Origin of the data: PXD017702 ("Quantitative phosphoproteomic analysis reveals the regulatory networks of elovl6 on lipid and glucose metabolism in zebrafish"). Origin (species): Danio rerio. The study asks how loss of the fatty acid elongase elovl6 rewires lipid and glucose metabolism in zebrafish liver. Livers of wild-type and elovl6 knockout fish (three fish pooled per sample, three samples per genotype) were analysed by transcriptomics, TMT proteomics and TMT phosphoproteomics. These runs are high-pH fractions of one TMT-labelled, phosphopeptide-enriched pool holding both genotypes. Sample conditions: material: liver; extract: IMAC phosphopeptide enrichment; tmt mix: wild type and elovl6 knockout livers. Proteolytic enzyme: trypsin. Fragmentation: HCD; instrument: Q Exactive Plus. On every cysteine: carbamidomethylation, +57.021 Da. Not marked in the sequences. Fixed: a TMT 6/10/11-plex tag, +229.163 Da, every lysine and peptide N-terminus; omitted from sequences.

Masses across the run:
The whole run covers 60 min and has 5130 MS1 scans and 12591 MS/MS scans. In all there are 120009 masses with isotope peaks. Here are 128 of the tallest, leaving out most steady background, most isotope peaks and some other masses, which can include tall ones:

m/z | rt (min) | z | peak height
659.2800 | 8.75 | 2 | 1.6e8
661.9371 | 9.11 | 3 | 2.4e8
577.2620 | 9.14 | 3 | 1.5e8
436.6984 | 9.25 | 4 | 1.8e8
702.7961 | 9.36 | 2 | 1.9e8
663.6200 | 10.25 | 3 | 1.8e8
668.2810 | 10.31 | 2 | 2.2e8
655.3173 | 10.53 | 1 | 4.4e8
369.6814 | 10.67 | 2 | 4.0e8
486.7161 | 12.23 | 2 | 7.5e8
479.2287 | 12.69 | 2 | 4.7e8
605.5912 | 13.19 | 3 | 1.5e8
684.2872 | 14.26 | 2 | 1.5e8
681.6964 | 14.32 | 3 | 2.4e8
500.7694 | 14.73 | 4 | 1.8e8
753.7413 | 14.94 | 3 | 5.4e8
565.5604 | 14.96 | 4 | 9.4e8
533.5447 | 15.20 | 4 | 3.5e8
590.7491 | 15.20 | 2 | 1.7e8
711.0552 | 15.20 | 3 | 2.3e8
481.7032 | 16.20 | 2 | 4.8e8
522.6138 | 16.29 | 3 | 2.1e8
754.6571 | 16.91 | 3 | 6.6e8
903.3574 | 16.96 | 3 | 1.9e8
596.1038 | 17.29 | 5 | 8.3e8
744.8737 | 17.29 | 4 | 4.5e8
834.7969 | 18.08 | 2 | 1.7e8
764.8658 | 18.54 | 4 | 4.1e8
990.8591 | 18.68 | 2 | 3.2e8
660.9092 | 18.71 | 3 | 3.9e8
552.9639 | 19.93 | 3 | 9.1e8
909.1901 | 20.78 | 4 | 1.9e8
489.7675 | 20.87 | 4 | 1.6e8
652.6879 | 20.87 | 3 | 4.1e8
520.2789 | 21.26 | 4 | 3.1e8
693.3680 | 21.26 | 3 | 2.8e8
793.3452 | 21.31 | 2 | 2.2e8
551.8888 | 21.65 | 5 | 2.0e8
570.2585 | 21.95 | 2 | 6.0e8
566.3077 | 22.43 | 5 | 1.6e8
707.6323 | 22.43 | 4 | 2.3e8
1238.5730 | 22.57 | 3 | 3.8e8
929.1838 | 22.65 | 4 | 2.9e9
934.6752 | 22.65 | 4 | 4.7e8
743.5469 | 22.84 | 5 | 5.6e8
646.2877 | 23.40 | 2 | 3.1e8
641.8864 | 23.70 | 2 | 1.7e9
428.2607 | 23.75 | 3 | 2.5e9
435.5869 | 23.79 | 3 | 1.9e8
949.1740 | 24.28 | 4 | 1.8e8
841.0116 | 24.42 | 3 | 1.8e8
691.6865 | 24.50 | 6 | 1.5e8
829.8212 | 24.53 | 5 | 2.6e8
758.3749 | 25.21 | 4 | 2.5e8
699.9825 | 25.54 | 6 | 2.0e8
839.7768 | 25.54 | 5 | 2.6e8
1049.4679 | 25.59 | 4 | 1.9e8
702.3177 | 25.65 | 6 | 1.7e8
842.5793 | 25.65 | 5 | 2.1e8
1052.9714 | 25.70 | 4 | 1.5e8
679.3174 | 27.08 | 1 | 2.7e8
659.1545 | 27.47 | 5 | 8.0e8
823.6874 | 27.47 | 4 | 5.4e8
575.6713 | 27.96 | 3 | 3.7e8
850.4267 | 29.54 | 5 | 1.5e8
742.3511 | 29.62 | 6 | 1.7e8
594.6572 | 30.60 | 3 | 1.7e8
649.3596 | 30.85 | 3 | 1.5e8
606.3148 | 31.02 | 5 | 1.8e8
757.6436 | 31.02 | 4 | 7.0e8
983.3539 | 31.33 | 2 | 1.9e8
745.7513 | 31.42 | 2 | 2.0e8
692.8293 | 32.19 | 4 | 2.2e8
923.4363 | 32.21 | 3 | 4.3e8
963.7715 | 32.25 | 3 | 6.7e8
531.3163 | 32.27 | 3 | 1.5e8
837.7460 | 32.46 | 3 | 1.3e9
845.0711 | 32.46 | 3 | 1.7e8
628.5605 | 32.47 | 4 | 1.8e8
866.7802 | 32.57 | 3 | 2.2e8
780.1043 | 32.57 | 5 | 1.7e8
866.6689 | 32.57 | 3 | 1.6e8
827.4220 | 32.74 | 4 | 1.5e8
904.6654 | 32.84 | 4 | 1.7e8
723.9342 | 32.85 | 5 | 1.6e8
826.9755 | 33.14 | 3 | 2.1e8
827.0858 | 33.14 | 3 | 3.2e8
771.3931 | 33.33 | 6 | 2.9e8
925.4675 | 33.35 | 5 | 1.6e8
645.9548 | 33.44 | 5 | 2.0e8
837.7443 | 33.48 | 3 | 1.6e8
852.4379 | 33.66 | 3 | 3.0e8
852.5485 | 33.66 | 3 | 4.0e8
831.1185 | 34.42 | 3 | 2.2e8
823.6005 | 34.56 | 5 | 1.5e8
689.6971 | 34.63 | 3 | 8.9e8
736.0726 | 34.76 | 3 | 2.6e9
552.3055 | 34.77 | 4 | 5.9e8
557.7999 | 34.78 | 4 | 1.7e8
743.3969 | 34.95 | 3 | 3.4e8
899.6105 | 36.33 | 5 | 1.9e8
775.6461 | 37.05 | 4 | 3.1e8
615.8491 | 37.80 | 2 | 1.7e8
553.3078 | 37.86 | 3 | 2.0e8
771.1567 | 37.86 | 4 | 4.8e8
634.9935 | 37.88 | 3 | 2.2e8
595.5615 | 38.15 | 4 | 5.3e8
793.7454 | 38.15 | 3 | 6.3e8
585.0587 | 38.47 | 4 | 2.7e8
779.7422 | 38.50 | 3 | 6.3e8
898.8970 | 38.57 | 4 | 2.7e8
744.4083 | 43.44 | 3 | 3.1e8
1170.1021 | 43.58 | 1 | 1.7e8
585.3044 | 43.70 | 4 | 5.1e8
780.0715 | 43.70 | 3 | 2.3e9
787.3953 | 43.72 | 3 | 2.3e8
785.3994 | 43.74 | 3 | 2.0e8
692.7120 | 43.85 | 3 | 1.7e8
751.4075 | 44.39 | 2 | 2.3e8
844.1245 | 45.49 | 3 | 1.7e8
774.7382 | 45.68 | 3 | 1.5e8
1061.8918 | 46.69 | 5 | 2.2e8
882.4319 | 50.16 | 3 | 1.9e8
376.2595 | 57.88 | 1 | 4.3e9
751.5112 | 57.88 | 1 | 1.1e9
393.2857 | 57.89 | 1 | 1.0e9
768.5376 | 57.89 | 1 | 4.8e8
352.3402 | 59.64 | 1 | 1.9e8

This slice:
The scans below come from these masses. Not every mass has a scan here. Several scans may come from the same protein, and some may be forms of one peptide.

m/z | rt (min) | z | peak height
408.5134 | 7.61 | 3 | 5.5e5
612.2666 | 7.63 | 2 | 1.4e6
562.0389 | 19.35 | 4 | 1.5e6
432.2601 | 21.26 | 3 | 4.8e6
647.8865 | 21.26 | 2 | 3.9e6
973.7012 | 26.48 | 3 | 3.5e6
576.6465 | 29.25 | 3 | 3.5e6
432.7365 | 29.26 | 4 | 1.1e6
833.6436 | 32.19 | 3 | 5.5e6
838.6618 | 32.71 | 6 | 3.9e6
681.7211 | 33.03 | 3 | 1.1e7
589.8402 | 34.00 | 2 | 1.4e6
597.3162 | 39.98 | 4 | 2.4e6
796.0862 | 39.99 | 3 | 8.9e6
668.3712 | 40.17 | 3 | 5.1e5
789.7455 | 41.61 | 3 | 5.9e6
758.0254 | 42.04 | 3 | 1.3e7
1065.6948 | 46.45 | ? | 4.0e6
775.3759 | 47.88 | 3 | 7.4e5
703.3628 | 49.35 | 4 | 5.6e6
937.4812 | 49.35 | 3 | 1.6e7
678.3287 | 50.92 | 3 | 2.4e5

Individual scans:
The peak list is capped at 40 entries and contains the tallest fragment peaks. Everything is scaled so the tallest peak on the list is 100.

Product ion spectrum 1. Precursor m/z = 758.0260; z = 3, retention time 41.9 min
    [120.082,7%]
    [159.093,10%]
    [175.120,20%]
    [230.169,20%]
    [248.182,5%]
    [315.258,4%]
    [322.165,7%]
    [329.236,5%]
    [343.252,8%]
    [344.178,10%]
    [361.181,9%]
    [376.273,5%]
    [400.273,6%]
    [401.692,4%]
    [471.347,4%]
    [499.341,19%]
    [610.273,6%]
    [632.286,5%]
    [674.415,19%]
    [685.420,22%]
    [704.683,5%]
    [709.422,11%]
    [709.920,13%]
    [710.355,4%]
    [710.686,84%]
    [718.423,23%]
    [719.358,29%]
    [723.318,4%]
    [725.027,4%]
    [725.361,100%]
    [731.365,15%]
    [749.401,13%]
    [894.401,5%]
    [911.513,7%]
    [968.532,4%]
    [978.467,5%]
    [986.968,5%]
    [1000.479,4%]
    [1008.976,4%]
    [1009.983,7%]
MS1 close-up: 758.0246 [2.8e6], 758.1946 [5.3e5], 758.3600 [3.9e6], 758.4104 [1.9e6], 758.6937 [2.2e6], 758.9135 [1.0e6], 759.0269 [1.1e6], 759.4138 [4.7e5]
Annotation: y1 = 175.12, y3 = 361.18, b1 = 343.25, b2 = 400.27, b3 = 499.34, b4 = 685.42, b6 = 911.51, b7 = 968.53, y6-H3PO4^2+ = 344.18, y7-H3PO4^2+ = 401.69, y11-H3PO4^2+ = 632.29, b16-H3PO4^2+ = 1000.48, a1 = 315.26, a3 = 471.35, prec-H3PO4^3+ = 725.36, imm(F) = 120.08, imm(W) = 159.09, cleaved tag = 230.17
Putative peptide: LGVWPEGFQEDRTS[+79.9663]GER
Reliability: 0.70
Lower-ranked matches: LGVWPEGFQEDRT[+79.9663]SGER 0.30

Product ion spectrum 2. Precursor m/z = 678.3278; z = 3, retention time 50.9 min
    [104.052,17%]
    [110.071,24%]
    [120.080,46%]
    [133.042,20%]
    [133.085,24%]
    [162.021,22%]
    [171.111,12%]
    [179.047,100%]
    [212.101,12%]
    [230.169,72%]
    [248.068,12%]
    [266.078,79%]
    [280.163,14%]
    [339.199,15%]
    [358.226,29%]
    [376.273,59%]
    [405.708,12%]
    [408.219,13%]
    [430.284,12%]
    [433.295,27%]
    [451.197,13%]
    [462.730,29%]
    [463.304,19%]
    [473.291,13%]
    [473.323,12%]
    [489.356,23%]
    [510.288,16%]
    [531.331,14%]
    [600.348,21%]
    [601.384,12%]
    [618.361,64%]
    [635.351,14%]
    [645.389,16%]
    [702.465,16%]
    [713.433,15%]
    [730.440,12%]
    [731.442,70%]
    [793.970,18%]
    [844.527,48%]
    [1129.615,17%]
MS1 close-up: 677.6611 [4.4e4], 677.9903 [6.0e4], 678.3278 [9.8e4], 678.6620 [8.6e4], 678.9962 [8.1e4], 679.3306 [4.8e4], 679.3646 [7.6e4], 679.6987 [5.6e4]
Annotation: y1 = 179.05, y2 = 266.08, b2 = 430.28, b3 = 531.33, b4 = 618.36, b5 = 731.44, b6 = 844.53, y2-H2O = 248.07, b4-H2O = 600.35, b5-H2O = 713.43, b9-H3PO4 = 1129.62, internal-PLQ = 339.20, imm(C(cam)) = 133.04, cleaved tag = 230.17
Putative peptide: SITSILTDS[+79.9663]PLQTTSC
Reliability: 0.95

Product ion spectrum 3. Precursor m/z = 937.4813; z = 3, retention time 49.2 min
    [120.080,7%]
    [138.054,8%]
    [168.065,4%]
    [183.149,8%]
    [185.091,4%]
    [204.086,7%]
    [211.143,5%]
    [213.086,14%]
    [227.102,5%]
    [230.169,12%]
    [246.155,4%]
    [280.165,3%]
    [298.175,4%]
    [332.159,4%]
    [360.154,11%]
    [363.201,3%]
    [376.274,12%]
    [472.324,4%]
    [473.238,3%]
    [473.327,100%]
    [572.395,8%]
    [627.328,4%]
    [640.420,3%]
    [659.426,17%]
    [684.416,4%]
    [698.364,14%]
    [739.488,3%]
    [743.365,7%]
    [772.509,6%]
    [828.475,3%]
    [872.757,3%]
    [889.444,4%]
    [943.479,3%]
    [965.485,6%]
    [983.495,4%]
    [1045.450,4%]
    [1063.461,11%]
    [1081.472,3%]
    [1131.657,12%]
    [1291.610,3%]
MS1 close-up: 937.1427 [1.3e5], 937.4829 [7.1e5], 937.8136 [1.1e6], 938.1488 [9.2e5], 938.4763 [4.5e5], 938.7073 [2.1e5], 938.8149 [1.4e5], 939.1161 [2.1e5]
Annotation: y1 = 376.27, y2 = 473.33, y3 = 572.40, y4 = 659.43, y5 = 772.51, y8 = 1131.66, b9 = 1081.47, b11 = 1291.61, b5-H3PO4 = 627.33, b6-H3PO4 = 698.36, b9-H3PO4 = 983.50, b9-H2O = 1063.46, internal-PL-CO = 183.15, internal-PS = 185.09, internal-PL = 211.14, internal-PD = 213.09, internal-PLS-H2O = 280.17, internal-PLS = 298.18, internal-PDF = 360.15, internal-PDFL = 473.24, imm(F) = 120.08, cleaved tag = 230.17
Putative peptide: SGPSS[+79.9663]APSTPLSTEAPDFLSVPK
Reliability: 0.50
Lower-ranked matches: SGPS[+79.9663]SAPSTPLSTEAPDFLSVPK 0.20; S[+79.9663]GPSSAPSTPLSTEAPDFLSVPK 0.05; SGPSSAPST[+79.9663]PLSTEAPDFLSVPK 0.05

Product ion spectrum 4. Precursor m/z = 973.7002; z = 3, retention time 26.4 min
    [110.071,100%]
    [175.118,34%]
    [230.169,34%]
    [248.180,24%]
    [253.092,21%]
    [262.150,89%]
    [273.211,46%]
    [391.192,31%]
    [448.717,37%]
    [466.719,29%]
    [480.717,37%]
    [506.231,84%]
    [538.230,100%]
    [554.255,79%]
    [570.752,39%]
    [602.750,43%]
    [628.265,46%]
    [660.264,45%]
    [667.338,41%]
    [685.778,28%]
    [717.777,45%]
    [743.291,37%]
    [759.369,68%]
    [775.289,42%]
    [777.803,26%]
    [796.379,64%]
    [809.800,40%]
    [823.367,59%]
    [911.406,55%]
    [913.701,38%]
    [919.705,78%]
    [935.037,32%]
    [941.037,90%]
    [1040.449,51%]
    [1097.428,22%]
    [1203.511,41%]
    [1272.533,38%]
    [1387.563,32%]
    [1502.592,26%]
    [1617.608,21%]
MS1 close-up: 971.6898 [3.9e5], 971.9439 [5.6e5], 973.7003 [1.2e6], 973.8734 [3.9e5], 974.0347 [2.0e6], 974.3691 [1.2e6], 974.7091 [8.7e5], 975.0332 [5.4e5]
Annotation: y1 = 175.12, y2 = 262.15, y3 = 391.19, y4 = 554.26, y5 = 667.34, y6 = 796.38, y7 = 911.41, y8 = 1040.45, y9 = 1203.51, b5 = 823.37, b6^2+ = 480.72, b7^2+ = 538.23, b8^2+ = 602.75, b9^2+ = 660.26, b10^2+ = 717.78, b11^2+ = 775.29, y10-H3PO4 = 1272.53, y11-H3PO4 = 1387.56, y12-H3PO4 = 1502.59, y13-H3PO4 = 1617.61, b5-CH4SO = 759.37, b12-H3PO4^2+ = 809.80, prec-H3PO4^3+ = 941.04, internal-HD = 253.09, imm(H) = 110.07, cleaved tag = 230.17
Putative peptide: ETM[+15.9949]SEHDEDDDS[+79.9663]YEDEIYESR
Reliability: 0.99

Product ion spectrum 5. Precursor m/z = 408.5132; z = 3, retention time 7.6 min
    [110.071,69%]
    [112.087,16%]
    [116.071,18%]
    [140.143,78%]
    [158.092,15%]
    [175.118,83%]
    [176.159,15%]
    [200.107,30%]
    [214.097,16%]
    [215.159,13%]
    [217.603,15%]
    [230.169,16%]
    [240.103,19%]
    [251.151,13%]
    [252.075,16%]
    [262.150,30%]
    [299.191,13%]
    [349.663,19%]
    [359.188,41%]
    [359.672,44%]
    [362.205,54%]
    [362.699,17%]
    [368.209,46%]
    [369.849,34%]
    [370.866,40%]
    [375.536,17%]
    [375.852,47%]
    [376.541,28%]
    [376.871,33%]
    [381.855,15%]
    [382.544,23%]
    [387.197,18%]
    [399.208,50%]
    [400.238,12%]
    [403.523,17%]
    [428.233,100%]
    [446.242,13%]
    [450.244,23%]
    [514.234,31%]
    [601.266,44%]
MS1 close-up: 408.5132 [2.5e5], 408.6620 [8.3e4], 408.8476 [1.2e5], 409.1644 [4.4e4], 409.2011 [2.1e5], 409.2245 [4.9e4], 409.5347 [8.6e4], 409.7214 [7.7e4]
Annotation: y1 = 175.12, y2 = 262.15, y3 = 399.21, y3^2+ = 200.11, y4 = 514.23, y5 = 601.27, y6^2+ = 349.66, y1-NH3 = 158.09, b2-H3PO4 = 428.23, prec-H3PO4^3+ = 375.85, imm(H) = 110.07, imm(R-NH3) = 112.09, cleaved tag = 230.17
Putative peptide: S[+79.9663]EPSDHSR
Reliability: 0.98

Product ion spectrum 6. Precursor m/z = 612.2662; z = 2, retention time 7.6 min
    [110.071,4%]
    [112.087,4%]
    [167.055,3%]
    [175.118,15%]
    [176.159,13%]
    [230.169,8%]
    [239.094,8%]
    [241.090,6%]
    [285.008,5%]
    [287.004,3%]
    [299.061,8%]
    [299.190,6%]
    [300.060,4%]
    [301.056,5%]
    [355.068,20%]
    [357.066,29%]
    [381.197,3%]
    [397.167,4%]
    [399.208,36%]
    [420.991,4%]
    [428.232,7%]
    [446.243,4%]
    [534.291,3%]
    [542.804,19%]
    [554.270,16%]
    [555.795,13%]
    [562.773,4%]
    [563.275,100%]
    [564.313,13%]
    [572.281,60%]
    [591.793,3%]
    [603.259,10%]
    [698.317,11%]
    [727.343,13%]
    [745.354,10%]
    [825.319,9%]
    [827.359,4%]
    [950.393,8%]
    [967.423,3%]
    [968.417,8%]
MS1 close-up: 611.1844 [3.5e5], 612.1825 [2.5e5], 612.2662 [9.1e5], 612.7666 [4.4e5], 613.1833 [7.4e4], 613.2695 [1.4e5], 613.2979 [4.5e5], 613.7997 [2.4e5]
Annotation: y1 = 175.12, y3 = 399.21, y6 = 698.32, y7 = 827.36, b1 = 397.17, b5 = 825.32, y3-H2O = 381.20, b2-H3PO4 = 428.23, b5-H3PO4 = 727.34, prec-H3PO4^2+ = 563.28, prec-H2O^2+ = 603.26, imm(H) = 110.07, imm(R-NH3) = 112.09, cleaved tag = 230.17
Putative peptide: S[+79.9663]EPSDHSR
Reliability: 0.99

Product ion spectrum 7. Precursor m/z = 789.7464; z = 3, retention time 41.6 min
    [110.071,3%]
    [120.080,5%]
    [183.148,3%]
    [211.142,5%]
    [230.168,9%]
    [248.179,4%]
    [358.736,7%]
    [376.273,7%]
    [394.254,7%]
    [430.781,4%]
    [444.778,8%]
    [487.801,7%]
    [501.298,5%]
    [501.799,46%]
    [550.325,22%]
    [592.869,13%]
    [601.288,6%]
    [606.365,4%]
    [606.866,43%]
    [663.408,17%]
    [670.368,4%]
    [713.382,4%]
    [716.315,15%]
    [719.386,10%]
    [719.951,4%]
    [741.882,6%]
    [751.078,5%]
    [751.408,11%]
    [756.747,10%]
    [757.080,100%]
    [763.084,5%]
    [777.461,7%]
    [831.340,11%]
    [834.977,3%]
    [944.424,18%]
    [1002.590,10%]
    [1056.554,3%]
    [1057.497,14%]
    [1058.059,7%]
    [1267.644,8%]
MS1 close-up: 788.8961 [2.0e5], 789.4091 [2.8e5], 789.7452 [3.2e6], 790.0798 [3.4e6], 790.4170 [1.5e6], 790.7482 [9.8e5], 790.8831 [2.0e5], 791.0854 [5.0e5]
Annotation: b2^2+ = 358.74, b3^2+ = 394.25, b4^2+ = 444.78, b5 = 1002.59, b5^2+ = 501.80, b6^2+ = 550.33, b7^2+ = 606.87, b8^2+ = 663.41, b9^2+ = 719.95, b10^2+ = 777.46, b11^2+ = 834.98, y5-H3PO4 = 601.29, y6-H3PO4 = 716.32, y7-H3PO4 = 831.34, y8-H3PO4 = 944.42, y11-H3PO4 = 1267.64, prec-H3PO4^3+ = 757.08, internal-PL-CO = 183.15, internal-PL = 211.14, cleaved tag = 230.17
Putative peptide: KEATNPLILDDS[+79.9663]RDEL
Reliability: 0.99

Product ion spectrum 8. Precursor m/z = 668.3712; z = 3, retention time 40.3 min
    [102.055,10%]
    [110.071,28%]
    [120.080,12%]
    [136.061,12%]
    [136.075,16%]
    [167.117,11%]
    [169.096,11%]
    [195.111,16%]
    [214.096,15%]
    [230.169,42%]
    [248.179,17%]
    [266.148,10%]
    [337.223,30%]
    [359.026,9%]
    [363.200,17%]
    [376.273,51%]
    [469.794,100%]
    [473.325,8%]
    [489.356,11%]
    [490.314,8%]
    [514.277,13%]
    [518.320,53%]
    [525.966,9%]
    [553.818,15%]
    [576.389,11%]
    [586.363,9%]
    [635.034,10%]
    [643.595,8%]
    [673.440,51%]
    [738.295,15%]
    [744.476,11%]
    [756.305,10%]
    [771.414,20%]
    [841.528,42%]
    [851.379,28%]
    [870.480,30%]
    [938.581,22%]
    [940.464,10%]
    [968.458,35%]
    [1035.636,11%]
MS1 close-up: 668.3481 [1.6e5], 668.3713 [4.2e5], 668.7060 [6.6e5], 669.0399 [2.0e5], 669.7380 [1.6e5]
Annotation: y1 = 376.27, y2 = 489.36, y3 = 576.39, y4 = 673.44, y4^2+ = 337.22, y5 = 744.48, y6 = 841.53, y7 = 938.58, y7^2+ = 469.79, y8 = 1035.64, y8^2+ = 518.32, b5 = 756.31, b7 = 968.46, b3-H3PO4 = 514.28, b5-H2O = 738.30, b6-H3PO4 = 771.41, b6-H2O = 851.38, b7-H3PO4 = 870.48, a7 = 940.46, internal-PP-CO = 167.12, internal-PA = 169.10, internal-PP = 195.11, internal-PPA = 266.15, internal-PPPA = 363.20, cleaved tag = 230.17
Putative peptide: TNS[+79.9663]GSIVPPPAPSLK
Reliability: 0.75
Lower-ranked matches: T[+79.9663]NSGSIVPPPAPSLK 0.20

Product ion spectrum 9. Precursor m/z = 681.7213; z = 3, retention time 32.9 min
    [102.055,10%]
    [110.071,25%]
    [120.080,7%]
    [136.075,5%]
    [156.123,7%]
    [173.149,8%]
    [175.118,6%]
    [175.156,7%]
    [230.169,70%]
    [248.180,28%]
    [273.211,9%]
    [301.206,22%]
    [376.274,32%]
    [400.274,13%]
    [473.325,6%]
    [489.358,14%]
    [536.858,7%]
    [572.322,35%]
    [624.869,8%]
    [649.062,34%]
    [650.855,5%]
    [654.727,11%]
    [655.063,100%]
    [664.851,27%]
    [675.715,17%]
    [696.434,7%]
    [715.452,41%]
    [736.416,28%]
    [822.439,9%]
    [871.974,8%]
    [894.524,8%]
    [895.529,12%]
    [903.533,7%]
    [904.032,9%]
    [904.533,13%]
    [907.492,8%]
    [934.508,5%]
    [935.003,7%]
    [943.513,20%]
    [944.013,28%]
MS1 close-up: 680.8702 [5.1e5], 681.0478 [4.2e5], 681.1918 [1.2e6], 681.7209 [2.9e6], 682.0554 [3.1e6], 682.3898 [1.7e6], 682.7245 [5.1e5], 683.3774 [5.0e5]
Annotation: y1 = 376.27, y2 = 489.36, y4 = 715.45, y5^2+ = 536.86, y8^2+ = 736.42, y10^2+ = 822.44, y11^2+ = 871.97, b1 = 301.21, b2 = 400.27, b4 = 572.32, b8^2+ = 664.85, a1 = 273.21, prec-H3PO4^3+ = 649.06, prec-H2O^3+ = 675.72, imm(E) = 102.06, imm(Y) = 136.08, cleaved tag = 230.17
Putative peptide: AVGDGY[+79.9663]VKPEIK
Reliability: 0.99

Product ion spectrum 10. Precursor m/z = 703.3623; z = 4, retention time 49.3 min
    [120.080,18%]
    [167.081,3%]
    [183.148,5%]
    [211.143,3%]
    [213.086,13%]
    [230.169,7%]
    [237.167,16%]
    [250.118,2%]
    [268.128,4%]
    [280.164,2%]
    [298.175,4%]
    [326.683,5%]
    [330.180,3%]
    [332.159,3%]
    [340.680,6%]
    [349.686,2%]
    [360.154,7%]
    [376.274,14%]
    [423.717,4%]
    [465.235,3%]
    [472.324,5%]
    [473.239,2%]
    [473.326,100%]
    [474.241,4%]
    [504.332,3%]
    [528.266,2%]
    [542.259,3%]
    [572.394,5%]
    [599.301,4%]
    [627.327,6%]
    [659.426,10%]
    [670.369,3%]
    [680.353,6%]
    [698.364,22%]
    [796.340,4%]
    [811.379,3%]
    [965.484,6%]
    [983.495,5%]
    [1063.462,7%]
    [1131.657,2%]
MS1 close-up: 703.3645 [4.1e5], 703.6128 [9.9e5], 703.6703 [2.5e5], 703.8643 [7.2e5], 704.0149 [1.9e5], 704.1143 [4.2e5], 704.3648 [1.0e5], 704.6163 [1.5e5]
Annotation: y1 = 376.27, y2 = 473.33, y2^2+ = 237.17, y3 = 572.39, y4 = 659.43, y8 = 1131.66, b6 = 796.34, b5-H3PO4 = 627.33, b6-H3PO4 = 698.36, b9-H3PO4 = 983.50, b9-H2O = 1063.46, internal-PL-CO = 183.15, internal-PL = 211.14, internal-PD = 213.09, internal-PLS-H2O = 280.16, internal-PLS = 298.18, internal-PDF = 360.15, internal-PDFL = 473.24, internal-PLSTE = 528.27, internal-PLSTEA = 599.30, imm(F) = 120.08, cleaved tag = 230.17
Putative peptide: SGPS[+79.9663]SAPSTPLSTEAPDFLSVPK
Reliability: 0.40
Lower-ranked matches: SGPSS[+79.9663]APSTPLSTEAPDFLSVPK 0.40; S[+79.9663]GPSSAPSTPLSTEAPDFLSVPK 0.10

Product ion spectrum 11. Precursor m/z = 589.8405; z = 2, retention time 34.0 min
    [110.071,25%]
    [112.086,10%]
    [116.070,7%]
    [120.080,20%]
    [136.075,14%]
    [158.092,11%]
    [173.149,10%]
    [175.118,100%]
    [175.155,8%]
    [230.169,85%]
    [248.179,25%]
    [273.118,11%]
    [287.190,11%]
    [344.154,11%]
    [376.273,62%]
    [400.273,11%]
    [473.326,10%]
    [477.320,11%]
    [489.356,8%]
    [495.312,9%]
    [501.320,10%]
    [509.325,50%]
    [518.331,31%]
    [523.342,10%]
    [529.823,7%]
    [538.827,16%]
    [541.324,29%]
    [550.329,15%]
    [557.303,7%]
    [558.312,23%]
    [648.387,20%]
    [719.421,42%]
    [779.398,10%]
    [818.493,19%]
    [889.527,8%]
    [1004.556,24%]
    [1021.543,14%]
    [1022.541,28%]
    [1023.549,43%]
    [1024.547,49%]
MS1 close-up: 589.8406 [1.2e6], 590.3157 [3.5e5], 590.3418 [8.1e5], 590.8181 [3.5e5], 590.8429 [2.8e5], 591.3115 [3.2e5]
Annotation: y1 = 175.12, y7 = 779.40, b1 = 287.19, b2 = 400.27, b3 = 501.32, b4 = 648.39, b5 = 719.42, b6 = 818.49, b7 = 889.53, b8 = 1004.56, y1-NH3 = 158.09, y2-NH3 = 273.12, y3-NH3 = 344.15, a3 = 473.33, imm(R-NH3) = 112.09, imm(F) = 120.08, cleaved tag = 230.17
Putative peptide: GLTFAVADR
Reliability: 0.99

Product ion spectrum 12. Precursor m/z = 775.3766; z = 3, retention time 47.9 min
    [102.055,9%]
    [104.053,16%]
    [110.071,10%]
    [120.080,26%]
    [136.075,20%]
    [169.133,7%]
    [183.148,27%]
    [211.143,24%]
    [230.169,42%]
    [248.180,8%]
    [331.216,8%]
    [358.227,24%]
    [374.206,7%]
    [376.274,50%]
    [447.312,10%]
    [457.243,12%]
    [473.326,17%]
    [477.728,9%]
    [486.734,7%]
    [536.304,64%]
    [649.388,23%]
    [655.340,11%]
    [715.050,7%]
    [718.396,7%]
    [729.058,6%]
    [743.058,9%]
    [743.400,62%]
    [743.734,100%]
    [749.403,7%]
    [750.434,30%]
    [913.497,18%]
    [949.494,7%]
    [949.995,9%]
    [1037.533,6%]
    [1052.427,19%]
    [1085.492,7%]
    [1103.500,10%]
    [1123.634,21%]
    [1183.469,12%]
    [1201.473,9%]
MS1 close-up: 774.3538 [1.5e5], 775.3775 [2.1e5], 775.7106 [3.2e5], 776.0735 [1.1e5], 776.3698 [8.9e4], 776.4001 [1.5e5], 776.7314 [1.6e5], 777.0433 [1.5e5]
Annotation: y1 = 376.27, y2 = 536.30, y3 = 649.39, y4 = 750.43, y5 = 913.50, y7 = 1123.63, b1 = 358.23, b8 = 1201.47, b4-H3PO4 = 655.34, b7-H2O = 1052.43, b8-H3PO4 = 1103.50, b8-H2O = 1183.47, internal-PL-CO = 183.15, internal-PL = 211.14, internal-PLY = 374.21, imm(E) = 102.06, imm(M) = 104.05, imm(Y) = 136.08, cleaved tag = 230.17
Putative peptide: QPS[+79.9663]MSETMPLYTLCK
Reliability: 0.50
Lower-ranked matches: QPSMS[+79.9663]ETMPLYTLCK 0.45

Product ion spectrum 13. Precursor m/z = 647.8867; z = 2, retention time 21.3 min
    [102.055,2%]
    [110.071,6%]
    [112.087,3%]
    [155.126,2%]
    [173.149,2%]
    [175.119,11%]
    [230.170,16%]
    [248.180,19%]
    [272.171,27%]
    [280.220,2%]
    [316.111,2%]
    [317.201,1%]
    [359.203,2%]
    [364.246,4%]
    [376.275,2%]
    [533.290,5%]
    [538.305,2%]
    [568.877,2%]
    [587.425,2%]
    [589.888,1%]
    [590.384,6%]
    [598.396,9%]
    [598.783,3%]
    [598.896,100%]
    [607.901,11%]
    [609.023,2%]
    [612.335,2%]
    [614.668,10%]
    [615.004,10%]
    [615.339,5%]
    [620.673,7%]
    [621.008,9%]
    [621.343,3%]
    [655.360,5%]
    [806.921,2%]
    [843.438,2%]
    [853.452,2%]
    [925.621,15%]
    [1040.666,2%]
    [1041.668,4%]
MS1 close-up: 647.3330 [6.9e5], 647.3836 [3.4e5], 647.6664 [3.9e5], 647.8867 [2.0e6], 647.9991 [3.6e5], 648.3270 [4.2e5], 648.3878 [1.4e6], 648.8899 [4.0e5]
Annotation: y1 = 175.12, y2 = 272.17, b1 = 587.43, b5-H3PO4 = 925.62, prec-H3PO4^2+ = 598.90, imm(R-NH3) = 112.09, cleaved tag = 230.17
Putative peptide: KVLGS[+79.9663]PR
Reliability: 0.95

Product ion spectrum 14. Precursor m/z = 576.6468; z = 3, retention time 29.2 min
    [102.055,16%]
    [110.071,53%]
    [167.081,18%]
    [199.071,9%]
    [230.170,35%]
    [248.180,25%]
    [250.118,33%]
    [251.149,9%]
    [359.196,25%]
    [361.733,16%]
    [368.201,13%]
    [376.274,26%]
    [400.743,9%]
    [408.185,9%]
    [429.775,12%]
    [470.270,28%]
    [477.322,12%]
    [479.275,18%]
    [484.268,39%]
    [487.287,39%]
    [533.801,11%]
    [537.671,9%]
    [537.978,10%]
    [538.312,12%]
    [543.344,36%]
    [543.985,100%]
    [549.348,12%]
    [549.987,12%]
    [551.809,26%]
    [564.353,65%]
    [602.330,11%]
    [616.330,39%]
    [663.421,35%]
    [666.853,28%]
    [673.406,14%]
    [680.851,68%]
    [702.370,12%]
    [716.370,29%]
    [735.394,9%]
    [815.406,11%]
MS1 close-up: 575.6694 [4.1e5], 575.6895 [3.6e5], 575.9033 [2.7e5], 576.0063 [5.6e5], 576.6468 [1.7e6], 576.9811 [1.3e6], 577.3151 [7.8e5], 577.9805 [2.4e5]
Annotation: y1 = 376.27, y2 = 477.32, y3 = 564.35, y4 = 663.42, y5^2+ = 400.74, b4^2+ = 408.19, b4-H3PO4^2+ = 359.20, b6-H3PO4^2+ = 484.27, b7-H3PO4^2+ = 533.80, prec-H3PO4^3+ = 543.99, imm(H) = 110.07, cleaved tag = 230.17
Putative peptide: RFS[+79.9663]DLHVSTK
Reliability: 0.99

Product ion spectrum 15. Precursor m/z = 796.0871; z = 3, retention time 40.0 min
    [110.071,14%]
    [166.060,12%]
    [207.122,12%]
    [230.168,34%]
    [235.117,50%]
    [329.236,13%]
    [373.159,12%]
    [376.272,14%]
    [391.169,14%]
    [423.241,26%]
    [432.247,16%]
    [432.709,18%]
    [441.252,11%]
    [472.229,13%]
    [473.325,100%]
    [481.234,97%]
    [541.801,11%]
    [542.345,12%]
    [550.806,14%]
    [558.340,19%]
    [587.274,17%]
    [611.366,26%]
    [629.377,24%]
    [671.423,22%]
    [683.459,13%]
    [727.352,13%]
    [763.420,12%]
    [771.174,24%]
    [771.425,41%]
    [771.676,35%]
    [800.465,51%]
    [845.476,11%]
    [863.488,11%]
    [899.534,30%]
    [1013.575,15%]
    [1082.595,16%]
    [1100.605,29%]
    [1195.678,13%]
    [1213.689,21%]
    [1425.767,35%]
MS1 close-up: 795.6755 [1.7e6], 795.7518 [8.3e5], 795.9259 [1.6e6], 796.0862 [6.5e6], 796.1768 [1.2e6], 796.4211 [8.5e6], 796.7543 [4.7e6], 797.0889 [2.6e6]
Annotation: y1 = 376.27, y2 = 473.33, y4 = 727.35, y5^2+ = 432.71, y6^2+ = 481.23, y8^2+ = 587.27, b3 = 558.34, b4 = 671.42, b5 = 800.47, b6 = 899.53, b7 = 1013.58, b8 = 1100.61, b9 = 1213.69, b11 = 1425.77, y3-H3PO4 = 542.35, y4-H3PO4 = 629.38, y6-H3PO4 = 863.49, y6-H3PO4^2+ = 432.25, y6-H2O^2+ = 472.23, b8-H2O = 1082.60, b9-H2O = 1195.68, prec-H3PO4^3+ = 763.42, internal-PH-CO = 207.12, internal-PH = 235.12, imm(H) = 110.07, cleaved tag = 230.17
Putative peptide: LTNIEVNSLPDPHSS[+79.9663]PK
Reliability: 0.95

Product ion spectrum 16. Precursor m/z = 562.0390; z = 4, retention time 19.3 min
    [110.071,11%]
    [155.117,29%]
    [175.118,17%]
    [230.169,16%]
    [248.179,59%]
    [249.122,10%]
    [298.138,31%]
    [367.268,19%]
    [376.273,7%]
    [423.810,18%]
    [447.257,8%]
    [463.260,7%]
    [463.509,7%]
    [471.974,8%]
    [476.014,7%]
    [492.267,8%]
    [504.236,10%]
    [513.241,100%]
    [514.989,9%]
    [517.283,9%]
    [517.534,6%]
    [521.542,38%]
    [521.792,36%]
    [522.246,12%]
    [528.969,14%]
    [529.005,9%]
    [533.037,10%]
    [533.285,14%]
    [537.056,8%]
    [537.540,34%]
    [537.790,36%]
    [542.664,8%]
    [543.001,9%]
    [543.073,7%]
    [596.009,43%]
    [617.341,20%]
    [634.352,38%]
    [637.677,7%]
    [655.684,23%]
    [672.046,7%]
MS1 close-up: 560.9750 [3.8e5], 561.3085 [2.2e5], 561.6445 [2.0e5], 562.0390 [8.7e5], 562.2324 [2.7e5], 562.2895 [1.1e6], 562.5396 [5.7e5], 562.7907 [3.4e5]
Annotation: no assignments
Putative peptide: not identified

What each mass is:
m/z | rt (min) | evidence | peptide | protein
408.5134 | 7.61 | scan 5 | S[+79.9663]EPSDHSR | tjp1b
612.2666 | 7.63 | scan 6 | S[+79.9663]EPSDHSR | tjp1b
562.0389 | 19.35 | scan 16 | unknown | -
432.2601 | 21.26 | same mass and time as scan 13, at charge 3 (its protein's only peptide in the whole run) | KVLGS[+79.9663]PR | rps6kb1a (rests on one peptide)
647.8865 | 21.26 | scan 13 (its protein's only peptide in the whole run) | KVLGS[+79.9663]PR | rps6kb1a (rests on one peptide)
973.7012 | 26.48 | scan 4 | ETM[+15.9949]SEHDEDDDS[+79.9663]YEDEIYESR | tjp1b
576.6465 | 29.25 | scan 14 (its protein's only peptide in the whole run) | RFS[+79.9663]DLHVSTK | filip1l (rests on one peptide)
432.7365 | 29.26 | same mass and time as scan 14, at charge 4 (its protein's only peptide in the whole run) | RFS[+79.9663]DLHVSTK | filip1l (rests on one peptide)
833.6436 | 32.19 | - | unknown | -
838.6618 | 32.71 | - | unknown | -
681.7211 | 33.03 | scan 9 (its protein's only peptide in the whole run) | AVGDGY[+79.9663]VKPEIK | stat5b (rests on one peptide)
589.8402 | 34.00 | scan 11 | GLTFAVADR | pdia7
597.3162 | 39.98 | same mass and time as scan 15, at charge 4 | LTNIEVNSLPDPHSS[+79.9663]PK | tjp1b
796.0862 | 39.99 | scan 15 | LTNIEVNSLPDPHSS[+79.9663]PK | tjp1b
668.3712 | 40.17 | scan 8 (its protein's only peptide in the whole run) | TNS[+79.9663]GSIVPPPAPSLK (site uncertain) | baiap2l1a (rests on one peptide)
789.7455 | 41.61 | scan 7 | KEATNPLILDDS[+79.9663]RDEL | pdia7
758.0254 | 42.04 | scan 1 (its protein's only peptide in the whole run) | LGVWPEGFQEDRTS[+79.9663]GER (site uncertain) | eif1ad (rests on one peptide)
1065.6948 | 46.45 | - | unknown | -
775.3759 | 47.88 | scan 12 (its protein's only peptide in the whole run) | QPS[+79.9663]MSETMPLYTLCK (site uncertain) | ctdp1 (rests on one peptide)
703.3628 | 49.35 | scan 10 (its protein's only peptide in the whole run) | SGPS[+79.9663]SAPSTPLSTEAPDFLSVPK (site uncertain) | pitpnc1a (rests on one peptide)
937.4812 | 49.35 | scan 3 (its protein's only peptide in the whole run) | SGPSS[+79.9663]APSTPLSTEAPDFLSVPK (site uncertain) | pitpnc1a (rests on one peptide)
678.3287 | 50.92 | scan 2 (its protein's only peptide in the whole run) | SITSILTDS[+79.9663]PLQTTSC | cgn (rests on one peptide)

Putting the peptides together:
- Scans 4, 5, 6 and 15: 3 peptides of Tight junction protein 1 isoform X1 (tjp1b, A0AC58IYV1). These scans cover residues 214-234, 437-444 and 1569-1585 of its 1853 residues.
- Scans 7 and 11: 2 peptides of Protein disulfide-isomerase (pdia7, Q6NXB9). These scans cover residues 285-293 and 473-488 of its 488 residues.